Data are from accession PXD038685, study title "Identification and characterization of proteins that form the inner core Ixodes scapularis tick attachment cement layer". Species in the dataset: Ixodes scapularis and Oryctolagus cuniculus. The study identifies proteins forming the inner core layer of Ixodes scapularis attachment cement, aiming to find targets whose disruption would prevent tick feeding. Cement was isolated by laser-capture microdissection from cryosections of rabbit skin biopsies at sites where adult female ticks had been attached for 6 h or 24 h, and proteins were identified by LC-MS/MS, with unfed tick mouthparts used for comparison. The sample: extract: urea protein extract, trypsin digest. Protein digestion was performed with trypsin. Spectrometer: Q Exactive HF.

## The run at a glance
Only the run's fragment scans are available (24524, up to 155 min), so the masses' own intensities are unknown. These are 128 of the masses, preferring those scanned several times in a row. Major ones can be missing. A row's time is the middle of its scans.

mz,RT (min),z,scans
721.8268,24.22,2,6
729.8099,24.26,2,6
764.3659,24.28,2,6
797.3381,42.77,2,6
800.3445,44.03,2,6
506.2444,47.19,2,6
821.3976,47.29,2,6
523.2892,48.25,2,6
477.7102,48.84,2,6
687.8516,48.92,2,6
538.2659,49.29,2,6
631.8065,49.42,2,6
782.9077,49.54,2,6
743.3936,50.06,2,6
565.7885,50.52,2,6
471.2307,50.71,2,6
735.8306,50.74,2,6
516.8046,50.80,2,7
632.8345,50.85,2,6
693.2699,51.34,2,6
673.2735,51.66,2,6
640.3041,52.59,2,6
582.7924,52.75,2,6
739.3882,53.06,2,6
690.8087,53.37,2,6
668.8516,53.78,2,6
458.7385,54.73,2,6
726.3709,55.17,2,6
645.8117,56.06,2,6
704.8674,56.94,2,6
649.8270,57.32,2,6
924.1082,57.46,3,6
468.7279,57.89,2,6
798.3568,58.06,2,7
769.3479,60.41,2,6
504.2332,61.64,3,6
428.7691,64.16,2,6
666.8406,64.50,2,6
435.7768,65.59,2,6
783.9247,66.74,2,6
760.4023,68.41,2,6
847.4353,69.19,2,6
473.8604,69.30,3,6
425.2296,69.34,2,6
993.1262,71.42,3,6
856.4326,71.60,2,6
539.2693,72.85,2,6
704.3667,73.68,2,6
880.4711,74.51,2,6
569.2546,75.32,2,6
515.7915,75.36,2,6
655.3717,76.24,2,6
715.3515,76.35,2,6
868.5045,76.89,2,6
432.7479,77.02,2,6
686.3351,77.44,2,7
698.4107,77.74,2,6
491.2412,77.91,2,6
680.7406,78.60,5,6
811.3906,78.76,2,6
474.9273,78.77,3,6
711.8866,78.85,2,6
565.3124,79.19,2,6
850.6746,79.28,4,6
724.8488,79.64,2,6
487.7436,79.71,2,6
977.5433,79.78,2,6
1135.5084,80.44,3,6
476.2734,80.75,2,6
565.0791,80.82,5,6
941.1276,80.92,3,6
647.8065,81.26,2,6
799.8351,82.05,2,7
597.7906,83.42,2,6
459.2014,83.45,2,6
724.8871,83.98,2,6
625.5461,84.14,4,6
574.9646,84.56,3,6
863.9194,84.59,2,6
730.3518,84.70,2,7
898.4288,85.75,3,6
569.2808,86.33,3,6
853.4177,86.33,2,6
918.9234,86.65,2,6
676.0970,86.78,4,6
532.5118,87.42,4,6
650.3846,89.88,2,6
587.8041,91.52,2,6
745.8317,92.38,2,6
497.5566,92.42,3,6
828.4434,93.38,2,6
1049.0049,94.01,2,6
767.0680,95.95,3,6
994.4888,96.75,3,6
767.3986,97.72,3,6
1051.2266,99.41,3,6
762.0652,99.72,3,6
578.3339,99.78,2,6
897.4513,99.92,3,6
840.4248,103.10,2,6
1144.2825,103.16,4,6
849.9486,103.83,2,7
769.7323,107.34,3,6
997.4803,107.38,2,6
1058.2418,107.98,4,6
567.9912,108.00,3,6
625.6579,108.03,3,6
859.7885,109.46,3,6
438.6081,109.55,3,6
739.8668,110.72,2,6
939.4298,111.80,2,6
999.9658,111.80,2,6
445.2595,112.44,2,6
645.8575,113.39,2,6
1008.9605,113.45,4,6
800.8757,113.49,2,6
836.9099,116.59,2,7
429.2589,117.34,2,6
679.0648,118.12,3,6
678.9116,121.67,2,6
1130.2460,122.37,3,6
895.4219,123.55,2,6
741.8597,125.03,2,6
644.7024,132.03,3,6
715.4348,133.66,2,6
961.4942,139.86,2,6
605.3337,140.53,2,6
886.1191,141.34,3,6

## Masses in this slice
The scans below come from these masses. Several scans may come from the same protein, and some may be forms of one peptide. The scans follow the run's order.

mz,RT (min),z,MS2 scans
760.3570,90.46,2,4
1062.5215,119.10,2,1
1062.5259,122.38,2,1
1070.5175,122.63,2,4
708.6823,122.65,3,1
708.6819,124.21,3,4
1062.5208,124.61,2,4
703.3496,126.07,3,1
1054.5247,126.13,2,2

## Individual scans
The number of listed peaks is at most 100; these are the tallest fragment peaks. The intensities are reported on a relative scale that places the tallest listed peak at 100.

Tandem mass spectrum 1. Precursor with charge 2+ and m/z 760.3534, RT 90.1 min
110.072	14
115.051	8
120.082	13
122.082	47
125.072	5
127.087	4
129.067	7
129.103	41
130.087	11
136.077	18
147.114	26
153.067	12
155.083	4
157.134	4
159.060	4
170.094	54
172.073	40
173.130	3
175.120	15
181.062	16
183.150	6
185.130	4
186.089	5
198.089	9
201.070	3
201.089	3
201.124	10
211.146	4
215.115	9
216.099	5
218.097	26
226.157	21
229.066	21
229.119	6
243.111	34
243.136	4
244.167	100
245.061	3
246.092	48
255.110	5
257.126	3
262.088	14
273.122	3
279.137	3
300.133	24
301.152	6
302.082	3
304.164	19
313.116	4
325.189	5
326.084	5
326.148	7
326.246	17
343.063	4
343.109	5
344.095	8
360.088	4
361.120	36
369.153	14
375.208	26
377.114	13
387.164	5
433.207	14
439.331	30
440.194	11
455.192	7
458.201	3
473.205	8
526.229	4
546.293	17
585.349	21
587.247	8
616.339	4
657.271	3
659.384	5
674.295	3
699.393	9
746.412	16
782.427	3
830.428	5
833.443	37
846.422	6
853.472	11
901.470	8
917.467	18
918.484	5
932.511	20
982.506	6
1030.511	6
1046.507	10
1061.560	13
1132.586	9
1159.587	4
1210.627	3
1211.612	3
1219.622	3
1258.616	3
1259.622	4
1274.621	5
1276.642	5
Sequence: NMDLEAM[Oxidation]NPIMPK
Certainty: very high
Protein: Putative vitellogenin-1 (A0A4D5RGV6)
Annotation:
147.114 y1
244.167 y2
375.208 y3
585.349 y5
699.393 y6
846.422 y7
917.467 y8
1046.507 y9
1159.587 y10
1274.621 y11
246.092 b2
361.120 b3
129.103 y1-H2O
130.087 y1-NH3
226.157 y2-H2O
782.427 y7-CH4SO
853.472 y8-CH4SO
982.506 y9-CH4SO
1210.627 y11-CH4SO
229.066 b2-NH3
343.109 b3-H2O
344.095 b3-NH3
218.097 a2
325.189 int(NPI)

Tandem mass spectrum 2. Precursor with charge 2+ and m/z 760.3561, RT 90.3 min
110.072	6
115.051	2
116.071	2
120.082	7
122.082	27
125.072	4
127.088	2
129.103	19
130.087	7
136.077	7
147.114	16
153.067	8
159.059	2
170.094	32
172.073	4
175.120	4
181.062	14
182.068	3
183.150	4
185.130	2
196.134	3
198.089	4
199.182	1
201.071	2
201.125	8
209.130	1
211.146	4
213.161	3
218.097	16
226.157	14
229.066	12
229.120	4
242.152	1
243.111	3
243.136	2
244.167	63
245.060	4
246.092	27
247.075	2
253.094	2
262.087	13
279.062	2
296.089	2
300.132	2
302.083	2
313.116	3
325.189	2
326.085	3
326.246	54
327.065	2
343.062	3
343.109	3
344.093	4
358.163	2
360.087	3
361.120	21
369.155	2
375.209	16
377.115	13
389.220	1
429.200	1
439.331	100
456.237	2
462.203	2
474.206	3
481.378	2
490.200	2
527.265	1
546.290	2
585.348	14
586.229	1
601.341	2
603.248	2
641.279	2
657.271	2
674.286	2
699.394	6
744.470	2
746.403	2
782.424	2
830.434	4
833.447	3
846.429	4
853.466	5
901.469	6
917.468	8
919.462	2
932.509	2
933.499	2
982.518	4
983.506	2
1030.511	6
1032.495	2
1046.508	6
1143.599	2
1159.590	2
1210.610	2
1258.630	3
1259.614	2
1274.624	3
The same precursor as scan 1 and at about the same time. The peaks in common include that scan's y3, y5, y6, y7, y8, y9, y10 and y11.
Sequence: NMDLEAM[Oxidation]NPIMPK
Certainty: very high
Protein: Putative vitellogenin-1 (A0A4D5RGV6)
Annotation:
147.114 y1
244.167 y2
375.209 y3
585.348 y5
699.394 y6
846.429 y7
917.468 y8
1046.508 y9
1159.590 y10
1274.624 y11
246.092 b2
361.120 b3
474.206 b4
603.248 b5
674.286 b6
129.103 y1-H2O
130.087 y1-NH3
226.157 y2-H2O
782.424 y7-CH4SO
853.466 y8-CH4SO
229.066 b2-NH3
343.109 b3-H2O
344.093 b3-NH3
218.097 a2
325.189 int(NPI)
358.163 int(DLE)
429.200 int(DLEA)

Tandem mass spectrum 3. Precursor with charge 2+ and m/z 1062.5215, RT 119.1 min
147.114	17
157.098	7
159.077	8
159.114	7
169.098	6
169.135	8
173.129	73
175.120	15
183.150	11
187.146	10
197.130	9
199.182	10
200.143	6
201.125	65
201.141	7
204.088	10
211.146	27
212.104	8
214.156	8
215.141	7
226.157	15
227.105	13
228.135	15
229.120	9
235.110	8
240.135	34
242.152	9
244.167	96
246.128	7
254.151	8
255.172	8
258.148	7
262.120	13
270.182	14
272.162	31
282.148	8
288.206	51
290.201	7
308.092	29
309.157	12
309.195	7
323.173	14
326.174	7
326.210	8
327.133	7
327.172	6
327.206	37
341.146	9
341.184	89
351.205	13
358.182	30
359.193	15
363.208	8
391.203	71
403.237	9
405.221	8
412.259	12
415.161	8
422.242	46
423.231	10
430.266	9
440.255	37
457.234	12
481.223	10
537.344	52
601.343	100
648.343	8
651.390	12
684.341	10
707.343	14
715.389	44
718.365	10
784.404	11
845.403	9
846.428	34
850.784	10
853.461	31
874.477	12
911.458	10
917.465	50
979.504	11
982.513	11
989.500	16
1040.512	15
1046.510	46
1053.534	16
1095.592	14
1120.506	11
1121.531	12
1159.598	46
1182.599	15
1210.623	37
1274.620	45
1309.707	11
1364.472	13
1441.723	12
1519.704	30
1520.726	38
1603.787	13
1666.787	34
Relative to scan 2, the neutral mass is about 604.33 Da heavier. Recurring here: scan 2's y1, y2, y7, y8, y9, y10 and y11.
Sequence: SIASVFNMDLEAMNPIM[Oxidation]PK
Certainty: very high
Protein: Putative vitellogenin-1 (A0A4D5RGV6)
Annotation:
147.114 y1
244.167 y2
391.203 y3
601.343 y5
715.389 y6
846.428 y7
917.465 y8
1046.510 y9
1159.598 y10
1274.620 y11
1519.704 y13
1666.787 y14
201.125 b2
272.162 b3
359.193 b4
226.157 y2-H2O
327.206 y3-CH4SO
537.344 y5-CH4SO
651.390 y6-CH4SO
853.461 y8-CH4SO
982.513 y9-CH4SO
1095.592 y10-CH4SO
1210.623 y11-CH4SO
254.151 b3-H2O
341.184 b4-H2O
440.255 b5-H2O
173.129 a2
159.077 int(AS)
183.150 int(PI-CO)
211.146 int(PI)
212.104 int(NP)
229.120 int(DL)
240.135 int(ASV-H2O)
258.148 int(ASV)
262.120 int(FN)
358.182 int(PIM[Oxidation])

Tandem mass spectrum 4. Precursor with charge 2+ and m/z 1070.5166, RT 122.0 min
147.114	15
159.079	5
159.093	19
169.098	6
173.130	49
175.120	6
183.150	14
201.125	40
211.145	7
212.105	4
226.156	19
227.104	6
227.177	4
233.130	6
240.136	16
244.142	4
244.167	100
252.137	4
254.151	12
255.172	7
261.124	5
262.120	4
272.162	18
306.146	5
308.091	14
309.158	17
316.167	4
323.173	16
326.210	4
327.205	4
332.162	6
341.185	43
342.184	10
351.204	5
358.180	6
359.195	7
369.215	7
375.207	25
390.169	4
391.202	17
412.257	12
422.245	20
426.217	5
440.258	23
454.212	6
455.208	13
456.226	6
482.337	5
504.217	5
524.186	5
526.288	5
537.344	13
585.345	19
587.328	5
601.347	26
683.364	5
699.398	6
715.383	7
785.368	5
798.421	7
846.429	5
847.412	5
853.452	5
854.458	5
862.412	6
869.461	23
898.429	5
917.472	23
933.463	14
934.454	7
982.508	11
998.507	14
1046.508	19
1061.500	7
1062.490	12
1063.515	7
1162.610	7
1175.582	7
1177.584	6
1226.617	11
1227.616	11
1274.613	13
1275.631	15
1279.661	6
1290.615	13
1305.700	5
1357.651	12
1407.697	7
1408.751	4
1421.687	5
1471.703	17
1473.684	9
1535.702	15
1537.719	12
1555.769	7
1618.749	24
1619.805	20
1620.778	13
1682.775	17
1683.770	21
Sequence: SIASVFNMDLEAM[Oxidation]NPIM[Oxidation]PK
Certainty: low
Other contenders: SIASVFNM[Oxidation]DLEAM[Oxidation]NPIMPK (low); SIASVFNM[Oxidation]DLEAMNPIM[Oxidation]PK (very low)
Protein: Putative vitellogenin-1 (A0A4D5RGV6)
Annotation (first sequence):
147.114 y1
244.167 y2
391.202 y3
601.347 y5
715.383 y6
862.412 y7
933.463 y8
1062.490 y9
1175.582 y10
1290.615 y11
1535.702 y13
1682.775 y14
201.125 b2
272.162 b3
359.195 b4
226.156 y2-H2O
327.205 y3-CH4SO
537.344 y5-CH4SO
798.421 y7-CH4SO
869.461 y8-CH4SO
998.507 y9-CH4SO
1226.617 y11-CH4SO
1357.651 y12-CH4SO
1471.703 y13-CH4SO
254.151 b3-H2O
341.185 b4-H2O
440.258 b5-H2O
587.328 b6-H2O
1618.749 b15-H2O
173.130 a2
1061.500 precursor-H2O^2+
358.180 int(PIM[Oxidation])
1227.616 y11-CH4SO M+1
1683.770 y14 M+1

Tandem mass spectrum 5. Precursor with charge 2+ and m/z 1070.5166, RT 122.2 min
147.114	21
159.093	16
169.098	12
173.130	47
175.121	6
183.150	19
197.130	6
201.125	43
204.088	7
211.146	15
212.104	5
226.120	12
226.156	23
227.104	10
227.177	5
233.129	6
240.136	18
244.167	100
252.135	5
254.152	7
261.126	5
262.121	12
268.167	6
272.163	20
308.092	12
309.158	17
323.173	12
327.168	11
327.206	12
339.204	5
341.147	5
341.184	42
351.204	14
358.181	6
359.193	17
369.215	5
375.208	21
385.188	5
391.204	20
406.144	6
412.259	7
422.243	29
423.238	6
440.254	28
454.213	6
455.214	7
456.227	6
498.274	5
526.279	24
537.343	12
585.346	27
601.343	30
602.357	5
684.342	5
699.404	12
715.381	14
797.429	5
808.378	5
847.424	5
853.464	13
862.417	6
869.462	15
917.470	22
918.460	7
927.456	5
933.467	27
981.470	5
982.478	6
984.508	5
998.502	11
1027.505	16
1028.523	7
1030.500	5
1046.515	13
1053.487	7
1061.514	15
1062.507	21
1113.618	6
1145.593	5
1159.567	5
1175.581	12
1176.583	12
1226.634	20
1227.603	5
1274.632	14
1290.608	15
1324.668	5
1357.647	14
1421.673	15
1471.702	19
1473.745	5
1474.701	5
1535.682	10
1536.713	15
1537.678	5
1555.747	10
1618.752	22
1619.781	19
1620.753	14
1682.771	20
Against scan 3, this peptide measures about 15.99 Da heavier. Shared peaks include that scan's b2, b3, b4, y1, y2, y3, y5 and y6. Moved by the same mass: that scan's y7 to 862.417, y8 to 933.467, y9 to 1062.507, y10 to 1175.581, y11 to 1290.608.
Sequence: SIASVFNMDLEAM[Oxidation]NPIM[Oxidation]PK
Certainty: very high
Protein: Putative vitellogenin-1 (A0A4D5RGV6)
Annotation:
147.114 y1
244.167 y2
391.204 y3
601.343 y5
715.381 y6
862.417 y7
933.467 y8
1062.507 y9
1175.581 y10
1290.608 y11
1421.673 y12
1535.682 y13
1682.771 y14
201.125 b2
272.163 b3
359.193 b4
226.156 y2-H2O
327.206 y3-CH4SO
537.343 y5-CH4SO
869.462 y8-CH4SO
998.502 y9-CH4SO
1471.702 y13-CH4SO
254.152 b3-H2O
341.184 b4-H2O
440.254 b5-H2O
1618.752 b15-H2O
173.130 a2
1061.514 precursor-H2O^2+
183.150 int(PI-CO)
211.146 int(PI)
212.104 int(NP)
261.126 int(IM[Oxidation])
262.121 int(FN)
358.181 int(PIM[Oxidation])
1176.583 y10 M+1

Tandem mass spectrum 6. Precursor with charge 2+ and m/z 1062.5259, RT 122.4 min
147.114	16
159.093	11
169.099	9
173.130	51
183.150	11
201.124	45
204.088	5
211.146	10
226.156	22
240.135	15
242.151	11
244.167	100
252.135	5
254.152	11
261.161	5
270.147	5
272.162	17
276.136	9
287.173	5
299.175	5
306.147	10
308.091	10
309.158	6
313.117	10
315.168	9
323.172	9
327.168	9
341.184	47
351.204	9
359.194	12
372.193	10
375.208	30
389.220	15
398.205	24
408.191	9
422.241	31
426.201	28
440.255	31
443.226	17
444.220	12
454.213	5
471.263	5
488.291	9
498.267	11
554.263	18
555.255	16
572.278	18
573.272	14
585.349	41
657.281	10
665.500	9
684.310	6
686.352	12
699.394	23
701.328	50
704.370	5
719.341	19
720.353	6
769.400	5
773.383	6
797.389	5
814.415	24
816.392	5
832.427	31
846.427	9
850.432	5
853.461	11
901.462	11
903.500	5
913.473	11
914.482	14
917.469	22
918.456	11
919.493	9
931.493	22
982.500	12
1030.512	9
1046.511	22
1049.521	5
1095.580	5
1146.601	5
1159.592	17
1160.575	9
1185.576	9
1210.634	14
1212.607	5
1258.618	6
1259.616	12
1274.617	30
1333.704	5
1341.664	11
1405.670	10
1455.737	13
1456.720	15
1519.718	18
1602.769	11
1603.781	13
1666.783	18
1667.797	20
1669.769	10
Same precursor as scan 3, but 3 min later. A modification may sit on another residue here, which would move the fragments between the two sites. Recurring here: scan 3's y2, y7, y8, y9, y10, y11, y13 and y14.
Sequence: SIASVFNMDLEAM[Oxidation]NPIMPK
Certainty: high
Protein: Putative vitellogenin-1 (A0A4D5RGV6)
Annotation:
147.114 y1
244.167 y2
375.208 y3
488.291 y4
585.349 y5
699.394 y6
846.427 y7
917.469 y8
1046.511 y9
1159.592 y10
1274.617 y11
1405.670 y12
1519.718 y13
1666.783 y14
201.124 b2
272.162 b3
359.194 b4
226.156 y2-H2O
471.263 y4-NH3
853.461 y8-CH4SO
1341.664 y12-CH4SO
1602.769 y14-CH4SO
254.152 b3-H2O
341.184 b4-H2O
440.255 b5-H2O
173.130 a2
1603.781 y14-CH4SO M+1
1667.797 y14 M+1

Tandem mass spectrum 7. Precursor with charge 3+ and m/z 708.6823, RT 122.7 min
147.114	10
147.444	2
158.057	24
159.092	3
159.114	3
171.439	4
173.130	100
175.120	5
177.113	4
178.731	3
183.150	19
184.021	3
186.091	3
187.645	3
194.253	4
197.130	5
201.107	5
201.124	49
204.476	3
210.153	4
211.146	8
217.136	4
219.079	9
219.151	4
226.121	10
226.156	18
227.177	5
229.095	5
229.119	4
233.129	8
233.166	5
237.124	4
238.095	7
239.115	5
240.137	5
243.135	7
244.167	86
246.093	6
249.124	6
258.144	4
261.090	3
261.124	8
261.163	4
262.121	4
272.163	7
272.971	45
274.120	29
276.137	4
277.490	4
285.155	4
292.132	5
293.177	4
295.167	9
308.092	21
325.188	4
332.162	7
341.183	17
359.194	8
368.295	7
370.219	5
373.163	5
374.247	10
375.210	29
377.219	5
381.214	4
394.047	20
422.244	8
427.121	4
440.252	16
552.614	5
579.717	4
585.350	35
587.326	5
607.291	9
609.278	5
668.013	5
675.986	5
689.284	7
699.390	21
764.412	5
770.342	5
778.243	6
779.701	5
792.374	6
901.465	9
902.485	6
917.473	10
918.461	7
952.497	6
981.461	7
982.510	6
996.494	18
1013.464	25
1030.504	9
Same neutral mass as scan 3, in a different charge state, but 4 min later. A modification may sit on another residue here, which would move the fragments between the two sites. The peaks in common include scan 3's b2, b3, b4, y1 and y2.
Sequence: SIASVFNM[Oxidation]DLEAMNPIMPK
Certainty: high
Other contenders: SIASVFNMDLEAM[Oxidation]NPIMPK (very low)
Protein: Putative vitellogenin-1 (A0A4D5RGV6)
Annotation (first sequence):
147.114 y1
244.167 y2
375.210 y3
585.350 y5
293.177 y5^2+
699.390 y6
901.465 y8
1030.504 y9
201.124 b2
272.163 b3
359.194 b4
226.156 y2-H2O
341.183 b4-H2O
440.252 b5-H2O
587.326 b6-H2O
173.130 a2
183.150 int(PI-CO)
211.146 int(PI)
229.119 int(DL)
240.137 int(ASV-H2O)
243.135 int(LE)
246.093 int(MN)
258.144 int(ASV)
262.121 int(FN)
325.188 int(NPI)

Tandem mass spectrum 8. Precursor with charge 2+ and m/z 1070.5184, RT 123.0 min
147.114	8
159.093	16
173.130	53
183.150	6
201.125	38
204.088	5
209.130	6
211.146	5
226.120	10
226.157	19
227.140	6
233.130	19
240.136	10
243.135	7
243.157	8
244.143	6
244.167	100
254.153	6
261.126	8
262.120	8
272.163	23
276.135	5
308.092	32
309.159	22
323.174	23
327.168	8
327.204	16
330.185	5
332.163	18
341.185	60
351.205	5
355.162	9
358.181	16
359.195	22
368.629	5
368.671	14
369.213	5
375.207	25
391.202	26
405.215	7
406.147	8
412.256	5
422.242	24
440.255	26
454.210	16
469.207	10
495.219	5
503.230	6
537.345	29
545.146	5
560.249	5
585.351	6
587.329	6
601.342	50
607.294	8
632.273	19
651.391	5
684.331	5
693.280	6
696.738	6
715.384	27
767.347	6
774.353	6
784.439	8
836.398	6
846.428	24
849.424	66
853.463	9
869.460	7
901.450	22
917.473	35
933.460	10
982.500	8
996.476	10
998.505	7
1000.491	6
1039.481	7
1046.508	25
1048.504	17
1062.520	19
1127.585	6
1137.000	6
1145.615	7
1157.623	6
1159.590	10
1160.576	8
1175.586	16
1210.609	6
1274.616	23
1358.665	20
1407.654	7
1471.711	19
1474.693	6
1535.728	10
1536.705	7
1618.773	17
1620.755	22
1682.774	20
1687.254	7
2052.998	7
Same precursor as scan 5. A modification may sit on another residue here, which would move the fragments between the two sites. Shared peaks include scan 5's b3, b4, y1, y2, y3, y5, y6 and y14.
Sequence: SIASVFNM[Oxidation]DLEAMNPIM[Oxidation]PK
Certainty: very high
Protein: Putative vitellogenin-1 (A0A4D5RGV6)
Annotation:
147.114 y1
244.167 y2
391.202 y3
601.342 y5
715.384 y6
846.428 y7
917.473 y8
1046.508 y9
1159.590 y10
1274.616 y11
1682.774 y14
2052.998 y18
201.125 b2
272.163 b3
359.195 b4
226.157 y2-H2O
227.140 y2-NH3
327.204 y3-CH4SO
537.345 y5-CH4SO
651.391 y6-CH4SO
853.463 y8-CH4SO
1471.711 y13-CH4SO
1618.773 y14-CH4SO
254.153 b3-H2O
341.185 b4-H2O
440.255 b5-H2O
587.329 b6-H2O
1407.654 b13-H2O
173.130 a2
183.150 int(PI-CO)
211.146 int(PI)
243.135 int(LE)
261.126 int(IM[Oxidation])
262.120 int(FN)
358.181 int(PIM[Oxidation])
405.215 int(ASVF)

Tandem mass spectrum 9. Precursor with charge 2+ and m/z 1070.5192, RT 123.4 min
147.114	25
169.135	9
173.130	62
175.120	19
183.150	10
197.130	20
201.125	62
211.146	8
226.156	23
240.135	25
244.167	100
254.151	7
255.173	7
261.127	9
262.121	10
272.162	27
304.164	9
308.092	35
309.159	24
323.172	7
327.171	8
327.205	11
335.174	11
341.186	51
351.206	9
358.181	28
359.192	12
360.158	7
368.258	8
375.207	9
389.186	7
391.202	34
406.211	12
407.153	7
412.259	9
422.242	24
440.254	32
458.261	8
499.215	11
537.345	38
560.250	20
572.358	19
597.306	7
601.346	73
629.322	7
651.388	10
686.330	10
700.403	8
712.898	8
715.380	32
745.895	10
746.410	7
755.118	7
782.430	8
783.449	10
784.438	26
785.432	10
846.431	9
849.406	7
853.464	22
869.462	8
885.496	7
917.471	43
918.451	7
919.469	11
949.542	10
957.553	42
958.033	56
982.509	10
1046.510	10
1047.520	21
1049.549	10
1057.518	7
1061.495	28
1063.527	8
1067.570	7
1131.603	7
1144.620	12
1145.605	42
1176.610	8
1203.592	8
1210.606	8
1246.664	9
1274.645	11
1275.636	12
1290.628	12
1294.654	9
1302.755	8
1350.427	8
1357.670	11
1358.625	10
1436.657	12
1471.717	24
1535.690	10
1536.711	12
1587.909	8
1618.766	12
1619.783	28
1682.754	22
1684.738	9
The same precursor as scan 8 and at about the same time. The peaks in common include that scan's y2, y3, y5, y6, y7, y8, y9 and y14.
Sequence: SIASVFNM[Oxidation]DLEAMNPIM[Oxidation]PK
Certainty: very high
Protein: Putative vitellogenin-1 (A0A4D5RGV6)
Annotation:
147.114 y1
244.167 y2
391.202 y3
601.346 y5
715.380 y6
846.431 y7
917.471 y8
1046.510 y9
1274.645 y11
1535.690 y13
1682.754 y14
201.125 b2
272.162 b3
359.192 b4
458.261 b5
226.156 y2-H2O
327.205 y3-CH4SO
537.345 y5-CH4SO
651.388 y6-CH4SO
782.430 y7-CH4SO
853.464 y8-CH4SO
982.509 y9-CH4SO
254.151 b3-H2O
341.186 b4-H2O
440.254 b5-H2O
1618.766 b15-H2O
173.130 a2
1061.495 precursor-H2O^2+
358.181 int(PIM[Oxidation])

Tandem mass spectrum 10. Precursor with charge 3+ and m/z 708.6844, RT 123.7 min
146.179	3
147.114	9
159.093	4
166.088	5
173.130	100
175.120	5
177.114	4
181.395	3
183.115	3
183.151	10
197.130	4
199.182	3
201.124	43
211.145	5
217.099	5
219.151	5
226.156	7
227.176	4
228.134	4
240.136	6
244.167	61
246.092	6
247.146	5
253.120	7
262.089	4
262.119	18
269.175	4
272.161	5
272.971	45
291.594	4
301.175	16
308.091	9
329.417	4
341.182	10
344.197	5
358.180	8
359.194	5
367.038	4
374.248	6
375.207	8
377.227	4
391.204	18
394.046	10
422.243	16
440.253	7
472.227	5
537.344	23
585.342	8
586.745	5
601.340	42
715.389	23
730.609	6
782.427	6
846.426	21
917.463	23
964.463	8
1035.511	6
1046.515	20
The same neutral mass as scan 3, at another charge, but 5 min later. The peaks in common include that scan's y1, y2, y3, y5, y6, y7, y8 and y9.
Sequence: SIASVFNMDLEAMNPIM[Oxidation]PK
Certainty: very high
Protein: Putative vitellogenin-1 (A0A4D5RGV6)
Annotation:
147.114 y1
244.167 y2
391.204 y3
601.340 y5
301.175 y5^2+
715.389 y6
846.426 y7
917.463 y8
1046.515 y9
201.124 b2
272.161 b3
359.194 b4
226.156 y2-H2O
537.344 y5-CH4SO
269.175 y5-CH4SO^2+
782.427 y7-CH4SO
183.115 b2-H2O
341.182 b4-H2O
440.253 b5-H2O
173.130 a2
183.151 int(PI-CO)
211.145 int(PI)
219.151 int(VF-CO)
246.092 int(NM)
247.146 int(VF)
262.119 int(FN)
358.180 int(PIM[Oxidation])
472.227 int(NPIM[Oxidation])

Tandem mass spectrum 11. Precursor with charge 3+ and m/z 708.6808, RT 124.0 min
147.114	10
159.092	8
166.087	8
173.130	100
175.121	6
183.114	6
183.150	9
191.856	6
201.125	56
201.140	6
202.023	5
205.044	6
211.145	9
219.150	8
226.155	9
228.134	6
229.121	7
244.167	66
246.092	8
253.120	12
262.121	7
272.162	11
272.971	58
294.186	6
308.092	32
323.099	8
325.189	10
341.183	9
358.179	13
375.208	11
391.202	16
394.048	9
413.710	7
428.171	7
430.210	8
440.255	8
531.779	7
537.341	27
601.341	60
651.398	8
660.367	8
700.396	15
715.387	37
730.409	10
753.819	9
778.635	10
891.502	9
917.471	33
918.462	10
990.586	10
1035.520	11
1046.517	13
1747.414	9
Same precursor as scan 7. A modification may sit on another residue here, which would move the fragments between the two sites. The peaks in common include that scan's b2, b3, y1 and y2.
Sequence: SIASVFNMDLEAMNPIM[Oxidation]PK
Certainty: very high
Protein: Putative vitellogenin-1 (A0A4D5RGV6)
Annotation:
147.114 y1
244.167 y2
391.202 y3
601.341 y5
715.387 y6
917.471 y8
1046.517 y9
201.125 b2
272.162 b3
226.155 y2-H2O
537.341 y5-CH4SO
183.114 b2-H2O
341.183 b4-H2O
440.255 b5-H2O
173.130 a2
183.150 int(PI-CO)
211.145 int(PI)
229.121 int(DL)
246.092 int(NM)
262.121 int(FN)
325.189 int(NPI)
358.179 int(PIM[Oxidation])

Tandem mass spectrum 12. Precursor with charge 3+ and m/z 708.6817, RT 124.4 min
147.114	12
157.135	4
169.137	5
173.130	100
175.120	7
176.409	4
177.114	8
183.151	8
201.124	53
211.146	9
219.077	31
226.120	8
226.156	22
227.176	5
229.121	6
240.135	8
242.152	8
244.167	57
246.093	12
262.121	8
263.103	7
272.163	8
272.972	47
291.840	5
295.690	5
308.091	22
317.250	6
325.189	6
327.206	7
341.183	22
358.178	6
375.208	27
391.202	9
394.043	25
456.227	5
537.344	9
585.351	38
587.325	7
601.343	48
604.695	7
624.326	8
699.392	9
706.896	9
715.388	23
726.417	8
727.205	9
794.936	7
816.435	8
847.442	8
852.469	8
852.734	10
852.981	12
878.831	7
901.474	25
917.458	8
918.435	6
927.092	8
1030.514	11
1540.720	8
Same precursor as scan 7, but 2 min later. The peaks in common include that scan's b3, y1, y2, y3, y5, y6, y8 and y9.
Sequence: SIASVFNM[Oxidation]DLEAMNPIMPK
Certainty: very high
Protein: Putative vitellogenin-1 (A0A4D5RGV6)
Annotation:
147.114 y1
244.167 y2
375.208 y3
585.351 y5
699.392 y6
901.474 y8
1030.514 y9
201.124 b2
272.163 b3
226.156 y2-H2O
358.178 y3-NH3
918.435 y16-NH3^2+
341.183 b4-H2O
587.325 b6-H2O
173.130 a2
183.151 int(PI-CO)
211.146 int(PI)
229.121 int(DL)
246.093 int(MN)
262.121 int(FN)
325.189 int(NPI)

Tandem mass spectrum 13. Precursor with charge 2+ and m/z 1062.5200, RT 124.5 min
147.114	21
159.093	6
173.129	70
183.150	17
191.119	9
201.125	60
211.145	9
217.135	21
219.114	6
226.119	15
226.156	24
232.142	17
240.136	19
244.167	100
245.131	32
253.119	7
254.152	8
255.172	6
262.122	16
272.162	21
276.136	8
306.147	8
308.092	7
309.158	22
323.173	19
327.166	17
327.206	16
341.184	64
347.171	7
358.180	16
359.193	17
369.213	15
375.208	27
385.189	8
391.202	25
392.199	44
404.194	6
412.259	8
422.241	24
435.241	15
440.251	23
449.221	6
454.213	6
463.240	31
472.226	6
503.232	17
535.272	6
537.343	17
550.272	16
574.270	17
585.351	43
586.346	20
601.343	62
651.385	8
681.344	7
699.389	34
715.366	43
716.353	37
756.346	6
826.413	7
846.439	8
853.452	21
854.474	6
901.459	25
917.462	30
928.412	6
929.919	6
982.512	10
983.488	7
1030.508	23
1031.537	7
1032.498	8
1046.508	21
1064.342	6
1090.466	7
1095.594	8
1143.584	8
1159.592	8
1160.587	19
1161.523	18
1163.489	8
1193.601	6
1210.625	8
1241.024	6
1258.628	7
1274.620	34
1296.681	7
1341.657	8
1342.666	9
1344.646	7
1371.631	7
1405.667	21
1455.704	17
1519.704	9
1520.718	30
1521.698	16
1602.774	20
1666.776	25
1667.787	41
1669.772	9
The same neutral mass as scan 7, at another charge, but 2 min later. A modification may sit on another residue here, which would move the fragments between the two sites. Recurring here: scan 7's b2, b3, b4, y1, y2, y3, y5 and y6.
Sequence: SIASVFNMDLEAM[Oxidation]NPIMPK
Certainty: very high
Protein: Putative vitellogenin-1 (A0A4D5RGV6)
Annotation:
147.114 y1
244.167 y2
375.208 y3
585.351 y5
699.389 y6
917.462 y8
1046.508 y9
1159.592 y10
1274.620 y11
1405.667 y12
1519.704 y13
1666.776 y14
201.125 b2
272.162 b3
359.193 b4
226.156 y2-H2O
358.180 y3-NH3
982.512 y9-CH4SO
1095.594 y10-CH4SO
1210.625 y11-CH4SO
1341.657 y12-CH4SO
1455.704 y13-CH4SO
1602.774 y14-CH4SO
254.152 b3-H2O
341.184 b4-H2O
440.251 b5-H2O
173.129 a2
472.226 int(M[Oxidation]NPI)
1342.666 y12-CH4SO M+1
1667.787 y14 M+1

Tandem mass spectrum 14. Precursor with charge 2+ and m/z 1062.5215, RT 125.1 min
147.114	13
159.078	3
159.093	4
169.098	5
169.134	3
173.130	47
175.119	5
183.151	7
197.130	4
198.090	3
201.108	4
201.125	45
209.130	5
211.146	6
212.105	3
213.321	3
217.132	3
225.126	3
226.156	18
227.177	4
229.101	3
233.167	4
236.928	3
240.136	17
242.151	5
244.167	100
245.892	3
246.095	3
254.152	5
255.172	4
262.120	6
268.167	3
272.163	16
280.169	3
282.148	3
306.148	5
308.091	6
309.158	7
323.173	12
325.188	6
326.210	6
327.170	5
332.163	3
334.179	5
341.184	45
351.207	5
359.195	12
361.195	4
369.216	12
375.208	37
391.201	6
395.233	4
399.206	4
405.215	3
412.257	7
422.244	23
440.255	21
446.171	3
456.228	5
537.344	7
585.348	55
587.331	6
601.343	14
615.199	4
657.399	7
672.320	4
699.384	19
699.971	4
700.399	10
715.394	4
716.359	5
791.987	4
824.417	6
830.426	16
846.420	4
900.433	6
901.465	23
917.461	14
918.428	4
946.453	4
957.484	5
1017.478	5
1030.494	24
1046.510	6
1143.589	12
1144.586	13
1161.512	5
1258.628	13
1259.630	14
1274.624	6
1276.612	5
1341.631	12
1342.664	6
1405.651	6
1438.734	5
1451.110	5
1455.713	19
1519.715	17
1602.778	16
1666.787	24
The same precursor as scan 3, but 6 min later. A modification may sit on another residue here, which would move the fragments between the two sites. The peaks in common include that scan's b2, b3, b4, y1, y2, y13 and y14.
Sequence: SIASVFNM[Oxidation]DLEAMNPIMPK
Certainty: moderate
Other contenders: SIASVFNMDLEAM[Oxidation]NPIMPK (very low)
Protein: Putative vitellogenin-1 (A0A4D5RGV6)
Annotation (first sequence):
147.114 y1
244.167 y2
375.208 y3
585.348 y5
699.384 y6
830.426 y7
901.465 y8
1030.494 y9
1143.589 y10
1258.628 y11
1405.651 y12
1519.715 y13
1666.787 y14
201.125 b2
272.163 b3
359.195 b4
226.156 y2-H2O
1455.713 y13-CH4SO
1602.778 y14-CH4SO
918.428 y16-NH3^2+
254.152 b3-H2O
341.184 b4-H2O
440.255 b5-H2O
587.331 b6-H2O
1276.612 b12-H2O
173.130 a2
159.078 int(AS)
183.151 int(PI-CO)
201.108 int(MP-CO)
211.146 int(PI)
212.105 int(NP)
229.101 int(MP)
246.095 int(MN)
262.120 int(FN)
325.188 int(NPI)
334.179 int(SVF)
405.215 int(ASVF)
446.171 int(EAMN)
456.228 int(MNPI)
1144.586 y10 M+1
1259.630 y11 M+1

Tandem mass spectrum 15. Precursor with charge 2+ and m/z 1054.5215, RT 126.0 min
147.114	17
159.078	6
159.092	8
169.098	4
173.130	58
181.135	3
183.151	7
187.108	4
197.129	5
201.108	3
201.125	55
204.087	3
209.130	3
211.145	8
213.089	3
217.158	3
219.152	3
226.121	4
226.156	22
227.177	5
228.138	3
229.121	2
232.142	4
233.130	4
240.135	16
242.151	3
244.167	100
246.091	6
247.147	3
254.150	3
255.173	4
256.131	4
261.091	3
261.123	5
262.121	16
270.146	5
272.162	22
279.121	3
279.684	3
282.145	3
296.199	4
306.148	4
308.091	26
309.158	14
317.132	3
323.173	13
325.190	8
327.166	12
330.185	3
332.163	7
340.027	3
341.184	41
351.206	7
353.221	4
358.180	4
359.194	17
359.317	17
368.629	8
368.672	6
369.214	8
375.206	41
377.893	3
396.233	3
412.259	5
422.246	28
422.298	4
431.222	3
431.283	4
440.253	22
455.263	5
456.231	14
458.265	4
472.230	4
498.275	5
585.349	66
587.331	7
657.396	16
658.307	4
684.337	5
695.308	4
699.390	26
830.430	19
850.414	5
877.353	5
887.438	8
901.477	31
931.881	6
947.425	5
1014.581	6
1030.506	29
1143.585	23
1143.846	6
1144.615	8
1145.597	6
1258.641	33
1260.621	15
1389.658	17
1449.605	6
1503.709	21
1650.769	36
Against scan 11, this peptide measures about 15.99 Da lighter. Recurring here: scan 11's b2, b3, y1 and y2. Moved by the same mass: scan 11's y3 to 375.206, y5 to 585.349, y6 to 699.390, y8 to 901.477, y9 to 1030.506.
Sequence: SIASVFNMDLEAMNPIMPK
Certainty: very high
Protein: Putative vitellogenin-1 (A0A4D5RGV6)
Annotation:
147.114 y1
244.167 y2
375.206 y3
585.349 y5
699.390 y6
830.430 y7
901.477 y8
1030.506 y9
1143.585 y10
1258.641 y11
1389.658 y12
1503.709 y13
1650.769 y14
201.125 b2
272.162 b3
359.194 b4
458.265 b5
850.414 b8
226.156 y2-H2O
358.180 y3-NH3
254.150 b3-H2O
341.184 b4-H2O
440.253 b5-H2O
587.331 b6-H2O
947.425 b9-H2O
1260.621 b12-H2O
173.130 a2
159.078 int(AS)
169.098 int(SV-H2O)
183.151 int(PI-CO)
187.108 int(SV)
211.145 int(PI)
219.152 int(VF-CO)
229.121 int(DL)
246.091 int(NM)
247.147 int(VF)
262.121 int(FN)
317.132 int(AMN)
325.190 int(NPI)
456.231 int(MNPI)

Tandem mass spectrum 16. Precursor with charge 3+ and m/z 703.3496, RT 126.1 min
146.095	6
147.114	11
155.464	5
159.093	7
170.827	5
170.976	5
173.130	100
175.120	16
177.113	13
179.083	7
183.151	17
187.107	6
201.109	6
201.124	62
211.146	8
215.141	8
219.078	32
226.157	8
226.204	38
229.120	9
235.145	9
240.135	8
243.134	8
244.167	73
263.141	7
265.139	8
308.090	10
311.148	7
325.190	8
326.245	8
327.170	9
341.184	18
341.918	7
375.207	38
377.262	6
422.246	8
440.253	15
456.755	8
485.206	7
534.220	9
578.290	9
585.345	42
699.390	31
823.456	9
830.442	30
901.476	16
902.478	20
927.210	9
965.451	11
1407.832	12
The same neutral mass as scan 15, at another charge and at about the same time. Shared peaks include that scan's b2, y1, y2, y3, y5, y6, y7 and y8.
Sequence: SIASVFNMDLEAMNPIMPK
Certainty: very high
Protein: Putative vitellogenin-1 (A0A4D5RGV6)
Annotation:
147.114 y1
244.167 y2
375.207 y3
585.345 y5
699.390 y6
830.442 y7
901.476 y8
201.124 b2
965.451 b9
226.157 y2-H2O
341.184 b4-H2O
440.253 b5-H2O
173.130 a2
183.151 int(PI-CO)
187.107 int(SV)
211.146 int(PI)
215.141 int(LE-CO)
229.120 int(DL)
243.134 int(LE)
325.190 int(NPI)

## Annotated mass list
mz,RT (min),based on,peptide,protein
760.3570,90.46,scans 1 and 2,NMDLEAM[Oxidation]NPIMPK,Putative vitellogenin-1 (A0A4D5RGV6)
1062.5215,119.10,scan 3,SIASVFNMDLEAMNPIM[Oxidation]PK,Putative vitellogenin-1 (A0A4D5RGV6)
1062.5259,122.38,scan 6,SIASVFNMDLEAM[Oxidation]NPIMPK,Putative vitellogenin-1 (A0A4D5RGV6)
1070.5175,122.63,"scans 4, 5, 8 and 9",SIASVFNM[Oxidation]DLEAMNPIM[Oxidation]PK,Putative vitellogenin-1 (A0A4D5RGV6)
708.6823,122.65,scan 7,SIASVFNM[Oxidation]DLEAMNPIMPK (site uncertain),Putative vitellogenin-1 (A0A4D5RGV6)
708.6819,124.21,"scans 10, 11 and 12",SIASVFNMDLEAMNPIM[Oxidation]PK,Putative vitellogenin-1 (A0A4D5RGV6)
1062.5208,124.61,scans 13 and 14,SIASVFNMDLEAM[Oxidation]NPIMPK,Putative vitellogenin-1 (A0A4D5RGV6)
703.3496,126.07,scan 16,SIASVFNMDLEAMNPIMPK,Putative vitellogenin-1 (A0A4D5RGV6)
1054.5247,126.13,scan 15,SIASVFNMDLEAMNPIMPK,Putative vitellogenin-1 (A0A4D5RGV6)

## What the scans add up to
- Scans 1, 2, 3, 4, 5, 6, 7, 8, 9, 10, 11, 12, 13, 14, 15 and 16: 2 peptides of Putative vitellogenin-1 (A0A4D5RGV6). These scans cover residues 134-152 of its 1693 residues.